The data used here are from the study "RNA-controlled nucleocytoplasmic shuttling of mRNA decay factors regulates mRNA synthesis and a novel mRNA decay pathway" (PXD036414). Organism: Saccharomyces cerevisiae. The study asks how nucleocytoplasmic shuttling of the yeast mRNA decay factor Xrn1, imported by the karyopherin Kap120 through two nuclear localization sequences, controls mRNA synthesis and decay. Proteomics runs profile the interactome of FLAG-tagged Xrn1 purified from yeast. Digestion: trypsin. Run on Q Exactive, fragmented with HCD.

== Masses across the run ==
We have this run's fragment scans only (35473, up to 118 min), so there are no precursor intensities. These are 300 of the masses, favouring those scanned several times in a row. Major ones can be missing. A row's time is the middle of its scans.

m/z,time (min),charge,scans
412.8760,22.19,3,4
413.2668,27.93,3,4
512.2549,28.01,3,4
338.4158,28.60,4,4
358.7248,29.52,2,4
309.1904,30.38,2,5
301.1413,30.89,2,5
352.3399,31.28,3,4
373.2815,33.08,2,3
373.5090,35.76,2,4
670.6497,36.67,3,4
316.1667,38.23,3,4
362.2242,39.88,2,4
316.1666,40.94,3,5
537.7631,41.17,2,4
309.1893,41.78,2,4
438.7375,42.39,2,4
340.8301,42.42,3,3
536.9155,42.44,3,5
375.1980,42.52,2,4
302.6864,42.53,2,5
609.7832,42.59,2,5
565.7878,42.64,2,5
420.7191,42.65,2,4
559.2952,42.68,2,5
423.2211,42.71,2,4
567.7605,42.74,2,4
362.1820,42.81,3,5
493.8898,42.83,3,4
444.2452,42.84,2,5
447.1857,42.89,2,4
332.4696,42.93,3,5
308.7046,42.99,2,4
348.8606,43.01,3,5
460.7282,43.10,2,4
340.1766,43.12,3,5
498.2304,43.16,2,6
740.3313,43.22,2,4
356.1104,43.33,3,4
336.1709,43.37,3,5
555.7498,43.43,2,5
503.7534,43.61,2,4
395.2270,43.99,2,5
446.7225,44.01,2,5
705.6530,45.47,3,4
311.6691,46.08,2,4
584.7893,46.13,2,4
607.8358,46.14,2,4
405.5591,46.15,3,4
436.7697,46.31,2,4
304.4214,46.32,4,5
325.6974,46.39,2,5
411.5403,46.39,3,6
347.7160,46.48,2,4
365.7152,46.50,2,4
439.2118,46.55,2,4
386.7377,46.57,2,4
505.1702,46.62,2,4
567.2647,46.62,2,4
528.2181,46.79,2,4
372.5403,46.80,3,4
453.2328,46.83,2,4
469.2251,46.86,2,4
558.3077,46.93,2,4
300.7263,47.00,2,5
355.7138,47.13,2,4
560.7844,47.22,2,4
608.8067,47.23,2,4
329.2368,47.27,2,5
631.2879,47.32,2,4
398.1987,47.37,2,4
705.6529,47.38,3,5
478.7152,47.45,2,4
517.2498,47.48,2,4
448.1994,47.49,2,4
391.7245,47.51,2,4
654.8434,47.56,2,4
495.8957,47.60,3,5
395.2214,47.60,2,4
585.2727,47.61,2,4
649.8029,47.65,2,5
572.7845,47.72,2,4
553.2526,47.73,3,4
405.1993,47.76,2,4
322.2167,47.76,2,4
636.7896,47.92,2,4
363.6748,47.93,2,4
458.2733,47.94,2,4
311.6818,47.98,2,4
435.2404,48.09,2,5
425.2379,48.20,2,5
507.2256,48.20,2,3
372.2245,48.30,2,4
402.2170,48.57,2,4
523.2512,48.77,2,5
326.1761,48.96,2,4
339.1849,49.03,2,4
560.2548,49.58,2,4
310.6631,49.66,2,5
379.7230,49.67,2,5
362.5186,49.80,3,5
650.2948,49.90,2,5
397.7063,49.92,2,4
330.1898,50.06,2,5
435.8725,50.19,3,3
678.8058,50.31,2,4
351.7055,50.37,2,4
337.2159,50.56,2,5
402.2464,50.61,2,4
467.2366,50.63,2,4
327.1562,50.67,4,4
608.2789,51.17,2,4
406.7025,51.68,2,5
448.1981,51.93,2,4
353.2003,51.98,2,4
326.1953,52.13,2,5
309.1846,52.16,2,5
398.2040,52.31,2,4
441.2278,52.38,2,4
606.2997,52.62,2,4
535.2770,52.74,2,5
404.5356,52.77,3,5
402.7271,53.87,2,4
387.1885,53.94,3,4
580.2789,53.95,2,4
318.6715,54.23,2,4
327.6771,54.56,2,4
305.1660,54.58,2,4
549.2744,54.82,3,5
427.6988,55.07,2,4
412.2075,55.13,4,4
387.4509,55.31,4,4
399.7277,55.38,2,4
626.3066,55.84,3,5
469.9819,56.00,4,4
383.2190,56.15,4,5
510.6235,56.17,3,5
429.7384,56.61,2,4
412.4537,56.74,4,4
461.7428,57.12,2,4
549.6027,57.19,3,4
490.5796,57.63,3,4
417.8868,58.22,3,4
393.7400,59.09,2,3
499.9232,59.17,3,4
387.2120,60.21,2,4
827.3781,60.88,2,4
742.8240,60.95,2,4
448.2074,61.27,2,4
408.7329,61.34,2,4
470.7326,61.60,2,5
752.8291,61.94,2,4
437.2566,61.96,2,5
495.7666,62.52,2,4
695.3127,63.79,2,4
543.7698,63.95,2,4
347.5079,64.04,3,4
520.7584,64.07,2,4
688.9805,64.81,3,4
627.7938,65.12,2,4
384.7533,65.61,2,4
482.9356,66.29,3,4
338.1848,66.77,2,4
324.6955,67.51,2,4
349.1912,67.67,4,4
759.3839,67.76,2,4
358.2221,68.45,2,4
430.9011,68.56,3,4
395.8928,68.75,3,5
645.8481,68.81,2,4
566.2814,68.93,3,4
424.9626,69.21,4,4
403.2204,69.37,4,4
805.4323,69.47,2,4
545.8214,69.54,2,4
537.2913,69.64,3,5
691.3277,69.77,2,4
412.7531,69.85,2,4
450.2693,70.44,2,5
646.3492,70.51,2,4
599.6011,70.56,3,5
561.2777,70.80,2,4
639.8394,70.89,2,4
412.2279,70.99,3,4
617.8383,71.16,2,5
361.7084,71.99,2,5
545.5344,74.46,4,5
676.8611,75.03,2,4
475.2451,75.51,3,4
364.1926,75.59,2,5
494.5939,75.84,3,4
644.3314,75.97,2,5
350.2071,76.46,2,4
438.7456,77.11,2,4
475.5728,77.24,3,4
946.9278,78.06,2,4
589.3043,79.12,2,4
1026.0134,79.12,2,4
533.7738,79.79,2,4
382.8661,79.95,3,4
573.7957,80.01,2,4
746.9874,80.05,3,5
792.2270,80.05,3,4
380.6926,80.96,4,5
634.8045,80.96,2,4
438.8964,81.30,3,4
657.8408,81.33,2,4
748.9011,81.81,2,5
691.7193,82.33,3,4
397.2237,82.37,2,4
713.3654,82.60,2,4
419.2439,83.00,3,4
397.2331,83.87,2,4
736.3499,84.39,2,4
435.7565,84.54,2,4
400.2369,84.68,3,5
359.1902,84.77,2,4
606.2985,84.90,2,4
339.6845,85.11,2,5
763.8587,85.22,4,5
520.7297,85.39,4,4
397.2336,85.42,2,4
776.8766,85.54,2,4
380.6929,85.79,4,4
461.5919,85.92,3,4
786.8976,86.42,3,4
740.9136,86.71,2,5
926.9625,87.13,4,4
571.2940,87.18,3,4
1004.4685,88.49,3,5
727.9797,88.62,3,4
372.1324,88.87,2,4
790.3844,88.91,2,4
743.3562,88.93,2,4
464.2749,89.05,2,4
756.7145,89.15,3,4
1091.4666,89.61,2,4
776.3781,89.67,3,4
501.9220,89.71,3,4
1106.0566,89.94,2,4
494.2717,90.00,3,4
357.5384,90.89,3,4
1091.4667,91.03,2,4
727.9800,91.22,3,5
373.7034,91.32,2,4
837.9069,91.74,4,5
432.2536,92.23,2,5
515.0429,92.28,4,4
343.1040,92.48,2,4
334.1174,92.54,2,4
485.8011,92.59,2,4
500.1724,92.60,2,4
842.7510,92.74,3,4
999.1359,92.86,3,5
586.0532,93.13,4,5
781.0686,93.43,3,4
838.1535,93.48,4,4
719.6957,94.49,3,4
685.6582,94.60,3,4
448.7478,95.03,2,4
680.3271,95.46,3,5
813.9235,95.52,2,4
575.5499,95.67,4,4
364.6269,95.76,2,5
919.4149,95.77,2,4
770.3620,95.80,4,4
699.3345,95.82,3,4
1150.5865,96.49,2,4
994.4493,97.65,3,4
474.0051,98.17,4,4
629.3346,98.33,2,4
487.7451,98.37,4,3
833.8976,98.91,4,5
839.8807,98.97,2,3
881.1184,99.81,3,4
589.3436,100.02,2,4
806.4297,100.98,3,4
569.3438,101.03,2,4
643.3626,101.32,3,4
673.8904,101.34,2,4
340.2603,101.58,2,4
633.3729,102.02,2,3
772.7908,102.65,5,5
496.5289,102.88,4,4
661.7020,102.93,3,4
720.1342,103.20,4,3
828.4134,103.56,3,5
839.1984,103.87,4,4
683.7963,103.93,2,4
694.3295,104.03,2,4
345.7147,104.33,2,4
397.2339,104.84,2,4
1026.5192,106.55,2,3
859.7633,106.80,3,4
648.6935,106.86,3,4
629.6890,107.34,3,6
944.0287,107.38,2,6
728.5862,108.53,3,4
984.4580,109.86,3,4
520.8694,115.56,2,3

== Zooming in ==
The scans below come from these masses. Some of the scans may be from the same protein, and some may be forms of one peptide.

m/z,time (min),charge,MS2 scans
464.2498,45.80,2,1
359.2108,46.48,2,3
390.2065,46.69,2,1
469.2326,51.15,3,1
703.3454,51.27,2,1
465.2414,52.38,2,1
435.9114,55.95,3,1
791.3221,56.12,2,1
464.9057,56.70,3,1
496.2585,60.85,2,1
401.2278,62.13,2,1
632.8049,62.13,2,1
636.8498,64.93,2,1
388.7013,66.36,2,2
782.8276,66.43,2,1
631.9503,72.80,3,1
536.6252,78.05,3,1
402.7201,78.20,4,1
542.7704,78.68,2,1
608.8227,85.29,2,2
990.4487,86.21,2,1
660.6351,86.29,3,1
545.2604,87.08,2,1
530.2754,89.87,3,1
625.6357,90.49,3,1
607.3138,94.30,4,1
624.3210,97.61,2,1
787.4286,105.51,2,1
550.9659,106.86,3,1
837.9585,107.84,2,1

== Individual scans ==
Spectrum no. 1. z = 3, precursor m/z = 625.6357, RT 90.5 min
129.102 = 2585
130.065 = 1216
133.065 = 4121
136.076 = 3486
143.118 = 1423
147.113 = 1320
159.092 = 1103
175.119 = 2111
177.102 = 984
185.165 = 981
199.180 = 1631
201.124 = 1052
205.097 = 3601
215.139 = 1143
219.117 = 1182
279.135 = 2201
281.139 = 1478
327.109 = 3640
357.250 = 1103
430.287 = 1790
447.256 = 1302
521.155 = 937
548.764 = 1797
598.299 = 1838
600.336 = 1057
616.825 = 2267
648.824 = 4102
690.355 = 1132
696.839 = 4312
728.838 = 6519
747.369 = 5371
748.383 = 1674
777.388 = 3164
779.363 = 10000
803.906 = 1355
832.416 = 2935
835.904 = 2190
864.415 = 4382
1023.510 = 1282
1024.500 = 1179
ID: FGLTC[Carbamidomethyl]TVFM[Oxidation]GAEDVRR (almost certain)
Peak annotations:
175.119	y1
177.102	a2
201.124	int TV
205.097	b2
215.139	int LT
430.287	y3
548.764	y9²⁺
598.299	y10²⁺
616.825	y11-CH4SO²⁺
648.824	y11²⁺
696.839	y12-CH4SO²⁺
728.838	y12²⁺
803.906	y14-CH4SO²⁺
832.416	y15-CH4SO²⁺
835.904	y14²⁺
864.415	y15²⁺

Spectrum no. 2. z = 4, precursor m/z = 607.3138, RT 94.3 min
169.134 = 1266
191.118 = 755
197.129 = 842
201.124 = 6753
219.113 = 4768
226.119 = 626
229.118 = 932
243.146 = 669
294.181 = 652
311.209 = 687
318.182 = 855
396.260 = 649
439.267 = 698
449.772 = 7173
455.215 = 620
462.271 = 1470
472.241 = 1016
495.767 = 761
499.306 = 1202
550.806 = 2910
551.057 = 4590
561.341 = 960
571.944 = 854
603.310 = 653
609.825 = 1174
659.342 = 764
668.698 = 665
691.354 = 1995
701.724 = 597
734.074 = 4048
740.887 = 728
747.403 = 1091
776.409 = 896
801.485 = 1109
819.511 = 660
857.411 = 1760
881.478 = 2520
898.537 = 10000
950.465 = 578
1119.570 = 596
ID: KVEDIKPEDKFFYQYFTTK (about even)
Peak annotations:
455.215	b4-NH3
472.241	b4
571.944	y13³⁺
659.342	y5
857.411	y13²⁺
950.465	y7

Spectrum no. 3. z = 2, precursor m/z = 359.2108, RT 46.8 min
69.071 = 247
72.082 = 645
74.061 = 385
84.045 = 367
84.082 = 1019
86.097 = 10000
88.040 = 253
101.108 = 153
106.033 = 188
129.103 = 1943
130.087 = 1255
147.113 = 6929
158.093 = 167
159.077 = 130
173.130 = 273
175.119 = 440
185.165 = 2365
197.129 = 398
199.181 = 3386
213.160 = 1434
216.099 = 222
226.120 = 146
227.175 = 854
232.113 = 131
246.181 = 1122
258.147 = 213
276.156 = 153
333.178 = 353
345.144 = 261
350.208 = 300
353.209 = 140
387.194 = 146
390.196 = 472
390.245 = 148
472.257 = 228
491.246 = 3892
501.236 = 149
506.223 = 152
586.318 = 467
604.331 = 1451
ID: ILTGGEK (almost certain)
Peak annotations:
74.061	immonium T
84.045	immonium E-H2O
84.082	immonium K-NH3
86.097	immonium L/I
101.108	immonium K
129.103	y1-H2O
130.087	y1-NH3
147.113	y1
159.077	int TG
199.181	a2
216.099	int TGG
227.175	b2
258.147	y2-H2O
276.156	y2
333.178	y3
350.208	precursor-H2O²⁺
390.196	y4
491.246	y5
586.318	y6-H2O
604.331	y6

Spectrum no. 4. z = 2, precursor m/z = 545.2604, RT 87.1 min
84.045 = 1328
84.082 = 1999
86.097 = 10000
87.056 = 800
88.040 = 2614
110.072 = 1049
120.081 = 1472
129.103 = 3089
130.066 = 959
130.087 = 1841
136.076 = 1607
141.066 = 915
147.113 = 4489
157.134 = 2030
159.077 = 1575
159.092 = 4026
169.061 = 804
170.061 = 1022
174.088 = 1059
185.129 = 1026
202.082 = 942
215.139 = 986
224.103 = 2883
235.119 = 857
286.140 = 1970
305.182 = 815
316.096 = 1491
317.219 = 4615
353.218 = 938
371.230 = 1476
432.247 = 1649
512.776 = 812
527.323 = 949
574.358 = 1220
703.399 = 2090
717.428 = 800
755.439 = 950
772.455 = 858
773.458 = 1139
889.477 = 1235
ID: no reliable match

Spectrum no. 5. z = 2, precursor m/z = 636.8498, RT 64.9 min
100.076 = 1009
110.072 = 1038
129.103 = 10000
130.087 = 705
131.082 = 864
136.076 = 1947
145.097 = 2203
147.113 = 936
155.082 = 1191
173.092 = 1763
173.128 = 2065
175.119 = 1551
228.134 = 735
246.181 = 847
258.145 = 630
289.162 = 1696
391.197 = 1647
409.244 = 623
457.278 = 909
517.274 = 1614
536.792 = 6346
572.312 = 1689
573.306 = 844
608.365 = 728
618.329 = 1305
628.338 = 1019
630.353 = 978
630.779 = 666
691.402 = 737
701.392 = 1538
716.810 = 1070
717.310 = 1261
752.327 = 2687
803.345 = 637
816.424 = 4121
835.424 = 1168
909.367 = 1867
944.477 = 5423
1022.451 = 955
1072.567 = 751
ID: SLKQDALNVER (almost certain)
Peak annotations:
173.128	a2
175.119	y1
228.134	int LN
457.278	b4
517.274	y4
536.792	y9²⁺
572.312	b5
628.338	precursor-NH3²⁺
630.353	y5
701.392	y6
816.424	y7
944.477	y8
1072.567	y9

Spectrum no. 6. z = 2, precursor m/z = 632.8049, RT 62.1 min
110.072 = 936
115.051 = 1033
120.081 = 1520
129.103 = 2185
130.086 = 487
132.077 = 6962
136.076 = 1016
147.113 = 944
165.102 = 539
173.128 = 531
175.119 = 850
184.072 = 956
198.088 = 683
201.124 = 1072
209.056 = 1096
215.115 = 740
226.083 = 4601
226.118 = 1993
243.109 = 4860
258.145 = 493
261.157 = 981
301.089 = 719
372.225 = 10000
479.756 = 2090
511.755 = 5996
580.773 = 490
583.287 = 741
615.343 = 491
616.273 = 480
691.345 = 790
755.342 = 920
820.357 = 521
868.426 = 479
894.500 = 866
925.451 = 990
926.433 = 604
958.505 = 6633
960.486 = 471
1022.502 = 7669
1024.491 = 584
ID: NQPGLSM[Oxidation]M[Oxidation]LNK (almost certain)
Peak annotations:
129.103	y1-H2O
130.086	y1-NH3
147.113	y1
215.115	a2
226.083	b2-NH3
243.109	b2
258.145	int GLS
261.157	y2
479.756	y9-CH4SO²⁺
511.755	y9²⁺
691.345	y6-CH4SO
755.342	y6
868.426	y7
925.451	y8
958.505	y9-CH4SO
1022.502	y9

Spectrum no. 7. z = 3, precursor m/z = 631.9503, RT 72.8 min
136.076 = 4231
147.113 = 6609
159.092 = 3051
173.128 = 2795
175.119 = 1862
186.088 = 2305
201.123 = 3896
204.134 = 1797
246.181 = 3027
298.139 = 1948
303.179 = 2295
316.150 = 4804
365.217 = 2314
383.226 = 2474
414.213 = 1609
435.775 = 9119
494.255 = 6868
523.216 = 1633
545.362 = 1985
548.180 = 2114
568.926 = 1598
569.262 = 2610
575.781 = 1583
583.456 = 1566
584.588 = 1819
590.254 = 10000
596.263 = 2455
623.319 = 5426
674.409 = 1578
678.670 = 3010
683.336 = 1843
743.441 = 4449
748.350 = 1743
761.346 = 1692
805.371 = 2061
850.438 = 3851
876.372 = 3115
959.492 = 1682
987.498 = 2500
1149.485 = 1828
ID: unidentified

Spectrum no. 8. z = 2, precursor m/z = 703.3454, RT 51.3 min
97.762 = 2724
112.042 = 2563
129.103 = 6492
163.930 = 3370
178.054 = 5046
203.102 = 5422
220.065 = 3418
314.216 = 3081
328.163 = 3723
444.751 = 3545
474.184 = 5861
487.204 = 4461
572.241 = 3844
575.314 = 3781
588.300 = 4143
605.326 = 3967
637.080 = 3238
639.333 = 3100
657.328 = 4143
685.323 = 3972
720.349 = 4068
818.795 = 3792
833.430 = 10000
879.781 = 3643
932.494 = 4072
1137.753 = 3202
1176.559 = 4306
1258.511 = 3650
ID: TENEVLDEKNSK (highly likely)
Peak annotations:
129.103	y1-H2O
203.102	a2
474.184	b4
588.300	y10²⁺
605.326	y5
720.349	y6
833.430	y7
932.494	y8

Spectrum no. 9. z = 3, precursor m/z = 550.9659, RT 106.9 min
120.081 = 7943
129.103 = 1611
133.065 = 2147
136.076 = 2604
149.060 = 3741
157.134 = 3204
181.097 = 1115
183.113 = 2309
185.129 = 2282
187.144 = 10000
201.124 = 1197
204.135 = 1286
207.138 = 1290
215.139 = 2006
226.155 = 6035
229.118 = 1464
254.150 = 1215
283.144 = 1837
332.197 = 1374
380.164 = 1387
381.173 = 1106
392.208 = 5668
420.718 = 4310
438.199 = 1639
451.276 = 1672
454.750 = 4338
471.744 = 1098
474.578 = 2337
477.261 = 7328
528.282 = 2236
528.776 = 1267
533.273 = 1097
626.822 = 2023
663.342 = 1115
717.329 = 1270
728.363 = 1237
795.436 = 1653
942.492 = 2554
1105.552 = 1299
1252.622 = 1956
ID: TLAIFYFEDYLKK (highly likely)
Peak annotations:
120.081	immonium F
129.103	y1-H2O
136.076	immonium Y
187.144	a2
215.139	b2
332.197	int AIF
471.744	y7²⁺
626.822	y9²⁺
795.436	y6
942.492	y7
1105.552	y8
1252.622	y9

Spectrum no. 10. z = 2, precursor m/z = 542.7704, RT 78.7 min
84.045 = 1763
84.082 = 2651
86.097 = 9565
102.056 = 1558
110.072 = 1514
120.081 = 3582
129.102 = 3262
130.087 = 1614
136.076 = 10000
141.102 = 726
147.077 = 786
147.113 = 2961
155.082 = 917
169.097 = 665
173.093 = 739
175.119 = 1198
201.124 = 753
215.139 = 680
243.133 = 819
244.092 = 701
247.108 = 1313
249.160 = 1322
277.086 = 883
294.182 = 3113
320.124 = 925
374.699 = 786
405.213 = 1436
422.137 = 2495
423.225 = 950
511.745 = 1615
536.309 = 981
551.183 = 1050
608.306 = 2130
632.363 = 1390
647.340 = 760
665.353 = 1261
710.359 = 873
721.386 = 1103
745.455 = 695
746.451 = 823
ID: EAYIENFAK (highly likely)
Peak annotations:
84.045	immonium E-H2O
84.082	immonium K-NH3
86.097	immonium L/I
102.056	a1
120.081	immonium F
129.102	y1-H2O
130.087	y1-NH3
136.076	immonium Y
147.113	y1
173.093	a2
201.124	y2-NH3
215.139	int IE-CO
243.133	int IE
244.092	int EN
608.306	y5
721.386	y6

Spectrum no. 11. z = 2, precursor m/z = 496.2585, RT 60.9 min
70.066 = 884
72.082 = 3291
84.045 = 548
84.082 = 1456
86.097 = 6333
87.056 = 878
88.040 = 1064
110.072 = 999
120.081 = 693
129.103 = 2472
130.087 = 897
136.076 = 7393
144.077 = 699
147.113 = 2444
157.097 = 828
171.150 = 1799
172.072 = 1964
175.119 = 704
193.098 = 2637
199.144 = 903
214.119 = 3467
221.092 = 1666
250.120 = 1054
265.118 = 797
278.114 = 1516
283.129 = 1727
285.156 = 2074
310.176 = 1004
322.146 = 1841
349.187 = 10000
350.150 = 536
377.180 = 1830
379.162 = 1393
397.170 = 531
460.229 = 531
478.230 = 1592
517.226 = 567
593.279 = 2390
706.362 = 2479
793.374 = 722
ID: NGLISETEK isolated at M+1 (almost certain)
Peak annotations:
84.045	immonium E-H2O
84.082	immonium K-NH3
86.097	immonium L/I
87.056	a1
129.103	y1-H2O
130.087	y1-NH3
144.077	a2
147.113	y1
172.072	b2
285.156	b3
593.279	y5
706.362	y6

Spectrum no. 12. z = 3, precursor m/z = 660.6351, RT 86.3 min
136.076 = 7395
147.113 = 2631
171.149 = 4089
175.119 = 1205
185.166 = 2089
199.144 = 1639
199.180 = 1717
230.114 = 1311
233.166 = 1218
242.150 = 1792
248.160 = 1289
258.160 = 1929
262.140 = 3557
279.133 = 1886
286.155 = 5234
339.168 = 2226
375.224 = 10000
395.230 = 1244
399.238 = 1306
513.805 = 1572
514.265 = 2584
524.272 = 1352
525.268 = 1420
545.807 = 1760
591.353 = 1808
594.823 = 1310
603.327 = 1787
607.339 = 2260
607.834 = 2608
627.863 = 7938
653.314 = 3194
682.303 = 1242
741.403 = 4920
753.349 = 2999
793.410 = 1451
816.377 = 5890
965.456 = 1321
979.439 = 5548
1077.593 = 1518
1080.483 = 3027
ID: QTLEADNQTYYEEFTK (almost certain)
Peak annotations:
136.076	immonium Y
147.113	y1
230.114	b2
248.160	y2
395.230	y3
524.272	y4
525.268	b5-H2O
653.314	y5
816.377	y6
979.439	y7
1080.483	y8

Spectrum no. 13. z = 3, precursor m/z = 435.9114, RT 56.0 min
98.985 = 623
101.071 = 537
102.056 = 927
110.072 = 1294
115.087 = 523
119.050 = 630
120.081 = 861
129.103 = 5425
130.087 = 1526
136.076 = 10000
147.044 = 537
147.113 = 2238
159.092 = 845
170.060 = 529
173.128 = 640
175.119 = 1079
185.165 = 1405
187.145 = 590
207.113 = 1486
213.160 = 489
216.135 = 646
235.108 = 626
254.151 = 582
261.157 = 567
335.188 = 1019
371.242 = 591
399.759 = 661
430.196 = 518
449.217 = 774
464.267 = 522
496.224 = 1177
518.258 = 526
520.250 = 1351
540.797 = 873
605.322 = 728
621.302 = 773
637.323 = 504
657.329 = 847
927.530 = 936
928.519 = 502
ID: YSKPLSQQINK (highly likely)
Peak annotations:
101.071	immonium Q
129.103	y1-H2O
130.087	y1-NH3
136.076	immonium Y
147.113	y1
261.157	y2
464.267	y8²⁺
927.530	y8

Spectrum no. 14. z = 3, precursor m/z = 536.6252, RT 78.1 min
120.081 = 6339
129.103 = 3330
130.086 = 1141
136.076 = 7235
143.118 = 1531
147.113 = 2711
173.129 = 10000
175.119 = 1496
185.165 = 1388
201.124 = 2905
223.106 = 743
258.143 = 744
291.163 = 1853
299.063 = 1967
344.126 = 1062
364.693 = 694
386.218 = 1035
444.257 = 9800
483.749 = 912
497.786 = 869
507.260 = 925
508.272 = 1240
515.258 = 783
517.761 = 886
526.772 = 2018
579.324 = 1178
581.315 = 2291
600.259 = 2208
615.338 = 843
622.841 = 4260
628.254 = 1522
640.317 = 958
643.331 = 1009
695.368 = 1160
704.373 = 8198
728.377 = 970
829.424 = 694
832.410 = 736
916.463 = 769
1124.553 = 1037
ID: SLYSYIGRPSSLHK (highly likely)
Peak annotations:
129.103	y1-H2O
130.086	y1-NH3
136.076	immonium Y
147.113	y1
173.129	a2
201.124	b2
579.324	y10²⁺
622.841	y11²⁺
695.368	y12-H2O²⁺
704.373	y12²⁺

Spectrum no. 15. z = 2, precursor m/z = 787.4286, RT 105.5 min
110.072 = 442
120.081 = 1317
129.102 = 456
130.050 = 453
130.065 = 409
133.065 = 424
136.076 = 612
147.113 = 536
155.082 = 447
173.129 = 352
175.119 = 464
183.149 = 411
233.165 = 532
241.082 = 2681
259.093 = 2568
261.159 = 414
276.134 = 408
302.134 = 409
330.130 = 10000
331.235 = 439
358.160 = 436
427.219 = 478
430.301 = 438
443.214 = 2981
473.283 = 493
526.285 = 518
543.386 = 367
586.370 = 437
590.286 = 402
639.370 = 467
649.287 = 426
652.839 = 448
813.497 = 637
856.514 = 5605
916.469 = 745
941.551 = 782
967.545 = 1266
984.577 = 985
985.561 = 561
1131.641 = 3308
ID: [Acetyl]-SEAIFQPTDIVLAK (almost certain)
Peak annotations:
120.081	immonium F
129.102	y1-H2O
130.050	b1
147.113	y1
233.165	int IF-CO
241.082	b2-H2O
259.093	b2
261.159	int IF
276.134	int FQ
302.134	a3
330.130	b3
331.235	y3
427.219	int PTDI
430.301	y4
443.214	b4
526.285	int PTDIV
543.386	y5
590.286	b5
639.370	int PTDIVL
856.514	y8
967.545	y9-NH3
984.577	y9
1131.641	y10

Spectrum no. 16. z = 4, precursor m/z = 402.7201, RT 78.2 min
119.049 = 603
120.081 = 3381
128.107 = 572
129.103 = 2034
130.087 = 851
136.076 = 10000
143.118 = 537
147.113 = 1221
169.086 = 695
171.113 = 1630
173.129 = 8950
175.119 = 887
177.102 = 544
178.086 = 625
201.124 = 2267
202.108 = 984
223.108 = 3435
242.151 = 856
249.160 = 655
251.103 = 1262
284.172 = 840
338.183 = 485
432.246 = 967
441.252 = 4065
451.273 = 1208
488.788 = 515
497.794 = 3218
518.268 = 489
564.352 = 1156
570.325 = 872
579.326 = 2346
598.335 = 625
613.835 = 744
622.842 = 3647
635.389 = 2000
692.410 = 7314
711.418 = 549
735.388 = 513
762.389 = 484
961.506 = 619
Same neutral mass as scan 14, in a different charge state and at about the same time. Recurring here: scan 14's b2, y1, y10²⁺ and y11²⁺.
ID: SLYSYIGRPSSLHK (almost certain)
Peak annotations:
129.103	y1-H2O
130.087	y1-NH3
136.076	immonium Y
147.113	y1
173.129	a2
201.124	b2
223.108	int YS-CO
251.103	int YS
284.172	y2
432.246	y8-H2O²⁺
441.252	y8²⁺
488.788	y9-H2O²⁺
497.794	y9²⁺
570.325	y10-H2O²⁺
579.326	y10²⁺
613.835	y11-H2O²⁺
622.842	y11²⁺
Another precursor seems to contribute: IGALLYR/2 at m/z 403.25, with b2 171.113, y1 175.119, b3 242.151, y2 338.183, y4 564.352, y5 635.389, y6 692.410

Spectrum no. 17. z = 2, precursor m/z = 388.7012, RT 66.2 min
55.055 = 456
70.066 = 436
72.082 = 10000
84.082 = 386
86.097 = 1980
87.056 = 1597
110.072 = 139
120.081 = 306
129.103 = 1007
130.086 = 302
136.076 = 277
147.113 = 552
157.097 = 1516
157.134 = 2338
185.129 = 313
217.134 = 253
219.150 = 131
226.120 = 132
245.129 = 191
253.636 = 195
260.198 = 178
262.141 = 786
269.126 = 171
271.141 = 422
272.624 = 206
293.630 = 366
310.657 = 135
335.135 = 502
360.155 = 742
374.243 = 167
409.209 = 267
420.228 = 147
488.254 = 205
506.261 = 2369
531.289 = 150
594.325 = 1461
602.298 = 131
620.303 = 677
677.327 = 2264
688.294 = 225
ID: VGNPFDK (almost certain)
Peak annotations:
70.066	immonium P
72.082	immonium V
84.082	immonium K-NH3
87.056	immonium N
120.081	immonium F
129.103	a2
130.086	y1-NH3
147.113	y1
157.097	b2
217.134	int PF-CO
245.129	int PF
253.636	y4²⁺
262.141	y2
269.126	int GNP
271.141	b3
310.657	y5²⁺
360.155	int PFD
409.209	y3
488.254	y4-H2O
506.261	y4
602.298	y5-H2O
620.303	y5
677.327	y6

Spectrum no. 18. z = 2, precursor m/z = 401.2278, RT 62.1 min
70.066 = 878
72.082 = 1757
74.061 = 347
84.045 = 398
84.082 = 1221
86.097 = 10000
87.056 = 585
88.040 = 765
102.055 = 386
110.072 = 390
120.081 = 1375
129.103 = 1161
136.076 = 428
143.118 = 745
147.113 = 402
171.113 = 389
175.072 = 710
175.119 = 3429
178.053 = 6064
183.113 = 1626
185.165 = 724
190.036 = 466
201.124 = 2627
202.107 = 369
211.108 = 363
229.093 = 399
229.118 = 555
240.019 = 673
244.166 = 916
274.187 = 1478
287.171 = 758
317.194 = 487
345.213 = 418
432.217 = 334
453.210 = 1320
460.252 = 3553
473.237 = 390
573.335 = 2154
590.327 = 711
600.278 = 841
ID: EVLGEVR (highly likely)
Peak annotations:
72.082	immonium V
84.045	immonium E-H2O
86.097	immonium L/I
102.055	a1
143.118	int LG-CO
171.113	int LG
175.119	y1
201.124	a2
211.108	b2-H2O
229.118	b2
274.187	y2
287.171	y5²⁺
460.252	y4
573.335	y5

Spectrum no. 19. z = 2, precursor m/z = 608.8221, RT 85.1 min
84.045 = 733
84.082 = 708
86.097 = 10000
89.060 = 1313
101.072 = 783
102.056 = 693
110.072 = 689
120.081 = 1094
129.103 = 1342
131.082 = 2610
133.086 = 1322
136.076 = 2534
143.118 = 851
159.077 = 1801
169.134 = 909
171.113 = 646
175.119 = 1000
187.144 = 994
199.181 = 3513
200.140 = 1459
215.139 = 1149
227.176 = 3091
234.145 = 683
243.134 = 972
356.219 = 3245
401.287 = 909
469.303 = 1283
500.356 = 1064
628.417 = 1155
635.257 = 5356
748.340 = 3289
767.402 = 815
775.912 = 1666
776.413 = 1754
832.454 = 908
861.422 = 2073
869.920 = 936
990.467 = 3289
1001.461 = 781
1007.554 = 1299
ID: ILELIGEC[Carbamidomethyl]NR (almost certain)
Peak annotations:
84.045	immonium E-H2O
86.097	immonium L/I
102.056	immonium E
143.118	int IG-CO
171.113	int IG
175.119	y1
199.181	a2
215.139	int LE-CO
227.176	b2
243.134	int LE
356.219	b3
469.303	b4
635.257	y5
748.340	y6
861.422	y7
990.467	y8

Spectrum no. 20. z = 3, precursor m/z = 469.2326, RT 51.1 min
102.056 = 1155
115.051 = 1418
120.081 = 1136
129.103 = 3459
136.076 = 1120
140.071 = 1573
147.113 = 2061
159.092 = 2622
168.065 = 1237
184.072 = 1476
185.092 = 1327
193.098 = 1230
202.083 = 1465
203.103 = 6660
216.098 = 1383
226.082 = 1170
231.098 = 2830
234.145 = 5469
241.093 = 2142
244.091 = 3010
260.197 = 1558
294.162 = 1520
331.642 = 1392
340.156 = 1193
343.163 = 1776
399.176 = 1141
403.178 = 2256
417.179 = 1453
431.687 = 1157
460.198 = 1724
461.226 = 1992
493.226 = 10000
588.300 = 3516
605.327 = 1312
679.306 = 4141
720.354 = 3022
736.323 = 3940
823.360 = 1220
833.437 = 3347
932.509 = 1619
The same neutral mass as scan 8, at another charge and at about the same time. The peaks in common include that scan's y5, y6, y7, y8 and y10²⁺.
ID: TENEVLDEKNSK (almost certain)
Peak annotations:
102.056	immonium E
129.103	y1-H2O
147.113	y1
203.103	a2
231.098	b2
234.145	y2
294.162	y5-H2O²⁺
343.163	int NEV
588.300	y10²⁺
605.327	y5
720.354	y6
833.437	y7
932.509	y8
Another precursor seems to contribute: GGSGWGSDSK/2 at m/z 469.20, with b2 115.051, b3 202.083, y5 493.226, y6 679.306, y7 736.323, y8 823.360

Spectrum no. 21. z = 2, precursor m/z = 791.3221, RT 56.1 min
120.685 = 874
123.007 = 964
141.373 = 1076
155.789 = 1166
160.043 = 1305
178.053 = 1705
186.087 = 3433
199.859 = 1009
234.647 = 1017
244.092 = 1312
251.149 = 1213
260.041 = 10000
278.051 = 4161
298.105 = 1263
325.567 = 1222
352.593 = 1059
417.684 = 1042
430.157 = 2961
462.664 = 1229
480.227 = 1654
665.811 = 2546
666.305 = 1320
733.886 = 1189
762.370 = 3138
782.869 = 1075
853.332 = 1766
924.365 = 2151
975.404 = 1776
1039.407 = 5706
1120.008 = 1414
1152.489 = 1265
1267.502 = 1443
ID: ANEDIDADM[Oxidation]ESEAR (highly likely)
Peak annotations:
186.087	b2
298.105	b3-NH3
430.157	b4
853.332	y7
924.365	y8
975.404	y9-CH4SO
1039.407	y9
1152.489	y10
1267.502	y11

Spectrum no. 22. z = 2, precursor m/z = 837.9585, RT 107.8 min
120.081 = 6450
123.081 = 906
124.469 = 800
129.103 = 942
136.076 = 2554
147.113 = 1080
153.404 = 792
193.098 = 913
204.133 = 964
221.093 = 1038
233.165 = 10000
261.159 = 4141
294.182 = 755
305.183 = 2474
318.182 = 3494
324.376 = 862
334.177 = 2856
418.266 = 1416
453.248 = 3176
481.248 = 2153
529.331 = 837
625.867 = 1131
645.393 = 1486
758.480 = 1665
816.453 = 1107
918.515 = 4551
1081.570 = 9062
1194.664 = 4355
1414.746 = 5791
ID: FIGYLYC[Carbamidomethyl]LNLLTGK (highly likely)
Peak annotations:
120.081	immonium F
129.103	y1-H2O
136.076	immonium Y
147.113	y1
193.098	int GY-CO
204.133	y2
221.093	int GY
233.165	a2
261.159	b2
305.183	y3
318.182	b3
334.177	int IGY
418.266	y4
453.248	a4
481.248	b4
645.393	y6
758.480	y7
918.515	y8
1081.570	y9
1194.664	y10
1414.746	y12

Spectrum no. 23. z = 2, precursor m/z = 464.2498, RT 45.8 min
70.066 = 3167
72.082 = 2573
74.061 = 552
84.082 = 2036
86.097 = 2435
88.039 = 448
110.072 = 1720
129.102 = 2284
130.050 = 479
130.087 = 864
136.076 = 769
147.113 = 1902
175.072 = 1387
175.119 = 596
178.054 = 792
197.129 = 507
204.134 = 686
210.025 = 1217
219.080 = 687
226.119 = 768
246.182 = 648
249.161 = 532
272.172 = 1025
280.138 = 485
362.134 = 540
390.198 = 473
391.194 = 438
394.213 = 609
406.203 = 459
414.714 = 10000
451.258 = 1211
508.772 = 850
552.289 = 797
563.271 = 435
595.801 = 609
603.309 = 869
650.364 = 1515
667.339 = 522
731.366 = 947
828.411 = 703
ID: VPQNVAGDK (almost certain)
Peak annotations:
70.066	immonium P
72.082	immonium V
84.082	immonium K-NH3
88.039	immonium D
129.102	y1-H2O
130.087	y1-NH3
147.113	y1
197.129	b2
226.119	int PQ
390.198	y4
406.203	y8-NH3²⁺
414.714	y8²⁺
603.309	y6
731.366	y7
828.411	y8

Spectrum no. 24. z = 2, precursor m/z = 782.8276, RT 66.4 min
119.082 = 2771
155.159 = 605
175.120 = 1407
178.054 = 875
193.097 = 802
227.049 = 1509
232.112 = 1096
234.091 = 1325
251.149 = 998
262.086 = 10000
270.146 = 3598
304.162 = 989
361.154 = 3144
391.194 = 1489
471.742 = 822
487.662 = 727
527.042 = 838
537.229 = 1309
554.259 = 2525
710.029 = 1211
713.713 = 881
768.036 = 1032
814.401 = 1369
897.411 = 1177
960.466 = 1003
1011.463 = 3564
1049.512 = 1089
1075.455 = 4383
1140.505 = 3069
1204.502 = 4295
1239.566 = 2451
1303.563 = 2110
ID: TC[Carbamidomethyl]VEGGM[Oxidation]M[Oxidation]LYSER (almost certain)
Peak annotations:
175.120	y1
234.091	a2
262.086	b2
304.162	y2
361.154	b3
391.194	y3
537.229	y4-NH3
554.259	y4
897.411	y7-CH4SO
1011.463	y9-CH4SO
1075.455	y9
1140.505	y10-CH4SO
1204.502	y10
1239.566	y11-CH4SO
1303.563	y11

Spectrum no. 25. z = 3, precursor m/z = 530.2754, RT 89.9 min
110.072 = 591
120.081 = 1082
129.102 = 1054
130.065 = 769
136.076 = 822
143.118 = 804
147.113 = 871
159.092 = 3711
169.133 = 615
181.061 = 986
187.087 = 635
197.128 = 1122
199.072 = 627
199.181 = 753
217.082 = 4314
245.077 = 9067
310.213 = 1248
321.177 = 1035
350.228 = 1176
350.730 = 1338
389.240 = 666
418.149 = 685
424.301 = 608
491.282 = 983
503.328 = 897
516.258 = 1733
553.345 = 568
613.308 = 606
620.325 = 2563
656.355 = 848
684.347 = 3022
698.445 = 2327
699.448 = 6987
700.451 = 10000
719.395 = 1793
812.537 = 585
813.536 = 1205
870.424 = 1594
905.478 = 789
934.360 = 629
ID: FRPDPAWVEAVSSK (almost certain)
Peak annotations:
120.081	immonium F
129.102	y1-H2O
147.113	y1
159.092	immonium W
321.177	y3
491.282	y5
516.258	b4
613.308	b5
620.325	y6
656.355	a6
684.347	b6
719.395	y7
870.424	b7
905.478	y8

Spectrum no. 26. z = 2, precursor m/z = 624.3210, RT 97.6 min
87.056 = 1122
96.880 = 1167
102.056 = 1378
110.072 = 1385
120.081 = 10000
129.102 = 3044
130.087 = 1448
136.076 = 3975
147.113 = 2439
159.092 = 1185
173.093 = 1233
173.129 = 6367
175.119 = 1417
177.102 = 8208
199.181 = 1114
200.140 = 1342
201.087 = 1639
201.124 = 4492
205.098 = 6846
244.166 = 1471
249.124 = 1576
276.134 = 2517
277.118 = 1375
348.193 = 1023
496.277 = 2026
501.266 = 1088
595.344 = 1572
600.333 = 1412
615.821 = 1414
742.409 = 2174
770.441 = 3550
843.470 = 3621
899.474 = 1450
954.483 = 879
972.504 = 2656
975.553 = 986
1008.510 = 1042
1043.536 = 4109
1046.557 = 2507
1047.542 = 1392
ID: GFAETFVSYVK (almost certain)
Peak annotations:
102.056	immonium E
120.081	immonium F
129.102	y1-H2O
130.087	y1-NH3
136.076	immonium Y
147.113	y1
173.093	int AE-CO
177.102	a2
201.087	int AE
205.098	b2
249.124	int TF
276.134	b3
348.193	int TFV
496.277	y4
595.344	y5
742.409	y6
843.470	y7
972.504	y8
1043.536	y9

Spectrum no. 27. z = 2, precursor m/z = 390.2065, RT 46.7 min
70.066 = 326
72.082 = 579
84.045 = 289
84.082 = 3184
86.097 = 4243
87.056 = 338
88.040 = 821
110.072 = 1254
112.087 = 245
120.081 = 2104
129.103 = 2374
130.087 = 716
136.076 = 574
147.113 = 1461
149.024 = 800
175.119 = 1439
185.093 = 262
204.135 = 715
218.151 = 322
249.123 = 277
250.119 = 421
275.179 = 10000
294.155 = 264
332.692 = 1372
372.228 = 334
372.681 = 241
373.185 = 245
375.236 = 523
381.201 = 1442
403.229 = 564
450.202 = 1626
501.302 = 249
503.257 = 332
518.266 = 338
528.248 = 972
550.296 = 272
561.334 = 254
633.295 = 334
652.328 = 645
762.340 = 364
ID: QTFANAK (about even)
Peak annotations:
84.045	immonium Q-NH3
84.082	immonium K-NH3
87.056	immonium N
120.081	immonium F
129.103	y1-H2O
130.087	y1-NH3
147.113	y1
218.151	y2
381.201	precursor-H2O²⁺
403.229	y4
550.296	y5
633.295	b6

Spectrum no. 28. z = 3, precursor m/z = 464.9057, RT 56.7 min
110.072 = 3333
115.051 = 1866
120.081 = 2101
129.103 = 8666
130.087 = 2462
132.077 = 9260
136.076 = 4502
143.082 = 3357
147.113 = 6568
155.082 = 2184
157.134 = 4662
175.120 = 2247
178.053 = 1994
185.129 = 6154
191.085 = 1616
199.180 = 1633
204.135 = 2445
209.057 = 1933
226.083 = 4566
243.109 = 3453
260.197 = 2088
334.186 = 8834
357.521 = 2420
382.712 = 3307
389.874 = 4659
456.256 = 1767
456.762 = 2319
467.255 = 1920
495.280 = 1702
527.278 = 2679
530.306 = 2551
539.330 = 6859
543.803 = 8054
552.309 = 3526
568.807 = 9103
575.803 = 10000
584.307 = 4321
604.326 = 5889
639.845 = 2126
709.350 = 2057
Compared with scan 6, the neutral mass is about 128.10 Da heavier. Shared peaks include scan 6's b2 and y1. Shifted by that mass, divided by the ion's charge: that scan's y9²⁺ to 575.803 (y10²⁺ here).
ID: NQPGLSM[Oxidation]M[Oxidation]LNKK (highly likely)
Peak annotations:
129.103	y1-H2O
130.087	y1-NH3
147.113	y1
226.083	b2-NH3
243.109	b2
495.280	y9-CH4SO²⁺
527.278	y9²⁺
543.803	y10-CH4SO²⁺
575.803	y10²⁺

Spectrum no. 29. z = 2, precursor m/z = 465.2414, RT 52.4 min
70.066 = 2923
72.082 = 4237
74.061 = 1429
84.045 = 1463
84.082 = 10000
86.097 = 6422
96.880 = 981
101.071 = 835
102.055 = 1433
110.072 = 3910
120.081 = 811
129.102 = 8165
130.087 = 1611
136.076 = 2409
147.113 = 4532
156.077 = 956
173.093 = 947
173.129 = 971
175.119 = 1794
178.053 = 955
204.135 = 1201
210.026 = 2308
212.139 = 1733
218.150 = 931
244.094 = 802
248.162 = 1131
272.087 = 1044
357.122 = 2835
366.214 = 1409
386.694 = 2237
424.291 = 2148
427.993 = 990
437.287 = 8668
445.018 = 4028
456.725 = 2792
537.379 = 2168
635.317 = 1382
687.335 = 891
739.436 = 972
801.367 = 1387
ID: KNEFYTK (almost certain)
Peak annotations:
74.061	immonium T
84.045	immonium E-H2O
84.082	immonium K-NH3
102.055	immonium E
120.081	immonium F
129.102	y1-H2O
130.087	y1-NH3
136.076	immonium Y
147.113	y1
248.162	y2
456.725	precursor-NH3²⁺
687.335	y5
801.367	y6

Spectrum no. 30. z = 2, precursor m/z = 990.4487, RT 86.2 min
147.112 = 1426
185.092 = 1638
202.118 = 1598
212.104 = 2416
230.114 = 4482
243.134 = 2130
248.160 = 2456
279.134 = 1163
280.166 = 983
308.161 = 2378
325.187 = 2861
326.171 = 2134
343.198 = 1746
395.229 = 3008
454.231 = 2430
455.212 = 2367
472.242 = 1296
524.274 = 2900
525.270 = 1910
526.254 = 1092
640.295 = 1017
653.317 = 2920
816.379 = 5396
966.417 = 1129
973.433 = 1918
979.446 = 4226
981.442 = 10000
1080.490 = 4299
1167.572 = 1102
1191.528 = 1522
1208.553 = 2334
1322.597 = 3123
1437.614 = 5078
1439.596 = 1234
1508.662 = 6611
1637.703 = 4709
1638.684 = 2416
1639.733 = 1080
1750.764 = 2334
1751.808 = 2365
The same neutral mass as scan 12, at another charge and at about the same time. Shared peaks include that scan's y1, y2, y3, y4, y5, y6, y7 and y8.
ID: QTLEADNQTYYEEFTK (almost certain)
Peak annotations:
147.112	y1
202.118	a2
212.104	b2-H2O
230.114	b2
243.134	int LE
248.160	y2
325.187	b3-H2O
326.171	b3-NH3
343.198	b3
395.229	y3
454.231	b4-H2O
455.212	b4-NH3
472.242	b4
524.274	y4
525.270	b5-H2O
526.254	b5-NH3
640.295	b6-H2O
653.317	y5
816.379	y6
979.446	y7
981.442	precursor-H2O²⁺
1080.490	y8
1191.528	y9-NH3
1208.553	y9
1322.597	y10
1437.614	y11
1439.596	b12-NH3
1508.662	y12
1637.703	y13
1750.764	y14

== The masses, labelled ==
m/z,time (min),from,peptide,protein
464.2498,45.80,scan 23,VPQNVAGDK,SWP82
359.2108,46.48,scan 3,ILTGGEK,ALD6
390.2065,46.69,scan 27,QTFANAK (uncertain),"TRP5, if the peptide is right"
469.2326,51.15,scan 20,TENEVLDEKNSK,MAK21
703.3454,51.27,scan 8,TENEVLDEKNSK,MAK21
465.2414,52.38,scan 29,KNEFYTK,NMD5
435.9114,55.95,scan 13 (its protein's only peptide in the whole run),YSKPLSQQINK,SWI4 (rests on one peptide)
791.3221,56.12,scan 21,ANEDIDADM[Oxidation]ESEAR,IOC4
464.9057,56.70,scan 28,NQPGLSM[Oxidation]M[Oxidation]LNKK,MAK21
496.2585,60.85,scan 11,NGLISETEK isolated at M+1,TIF4632
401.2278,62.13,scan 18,EVLGEVR,HIS4
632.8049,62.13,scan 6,NQPGLSM[Oxidation]M[Oxidation]LNK,MAK21
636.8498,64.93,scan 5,SLKQDALNVER,MAK21
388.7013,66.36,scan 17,VGNPFDK,ALD6
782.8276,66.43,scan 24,TC[Carbamidomethyl]VEGGM[Oxidation]M[Oxidation]LYSER,SEC18
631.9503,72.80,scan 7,unassigned,-
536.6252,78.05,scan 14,SLYSYIGRPSSLHK,TRP5
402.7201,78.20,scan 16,SLYSYIGRPSSLHK,TRP5
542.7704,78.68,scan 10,EAYIENFAK,SWP82
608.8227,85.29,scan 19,ILELIGEC[Carbamidomethyl]NR,NMD5
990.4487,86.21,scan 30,QTLEADNQTYYEEFTK,MAK21
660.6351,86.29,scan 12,QTLEADNQTYYEEFTK,MAK21
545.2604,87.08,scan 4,unassigned,-
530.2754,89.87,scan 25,FRPDPAWVEAVSSK,TIF4632
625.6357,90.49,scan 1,FGLTC[Carbamidomethyl]TVFM[Oxidation]GAEDVRR,TRP5
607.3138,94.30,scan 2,KVEDIKPEDKFFYQYFTTK (uncertain),"MAK21, if the peptide is right"
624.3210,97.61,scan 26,GFAETFVSYVK,INP53
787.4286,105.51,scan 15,[Acetyl]-SEAIFQPTDIVLAK,IOC4
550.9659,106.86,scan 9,TLAIFYFEDYLKK,MAK21
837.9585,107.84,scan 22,FIGYLYC[Carbamidomethyl]LNLLTGK,TIF4632

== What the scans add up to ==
- Scans 1, 14 and 16: 2 peptides of Tryptophan synthase (TRP5, P00931). These scans cover residues 344-357 and 423-438 of its 707 residues. Scan 27 may belong here too.
- Scans 3 and 17: 2 peptides of Magnesium-activated aldehyde dehydrogenase, cytosolic (ALD6, P54115). These scans cover residues 336-342 and 372-378 of its 500 residues.
- Scans 5, 6, 8, 9, 12, 20, 28 and 30: 6 peptides of Ribosome biogenesis protein MAK21 (MAK21, Q12176). These scans cover residues 251-266, 346-370, 544-555 and 647-657 of its 1025 residues. Scan 2 may belong here too.
- Scans 10 and 23: 2 peptides of SWI/SNF global transcription activator complex subunit SWP82 (SWP82, P43554). These scans cover residues 287-295 and 574-582 of its 623 residues.
- Scans 11, 22 and 25: 3 peptides of Eukaryotic initiation factor 4F subunit p130 (TIF4632, P39936). These scans cover residues 244-252, 437-450 and 709-722 of its 914 residues.
- Scans 15 and 21: 2 peptides of ISWI one complex protein 4 (IOC4, Q04213). These scans cover residues 2-15 and 55-68 of its 475 residues.
- Scans 19 and 29: 2 peptides of Nonsense-mediated mRNA decay protein 5 (NMD5, P46970). These scans cover residues 715-724 and 754-760 of its 1048 residues.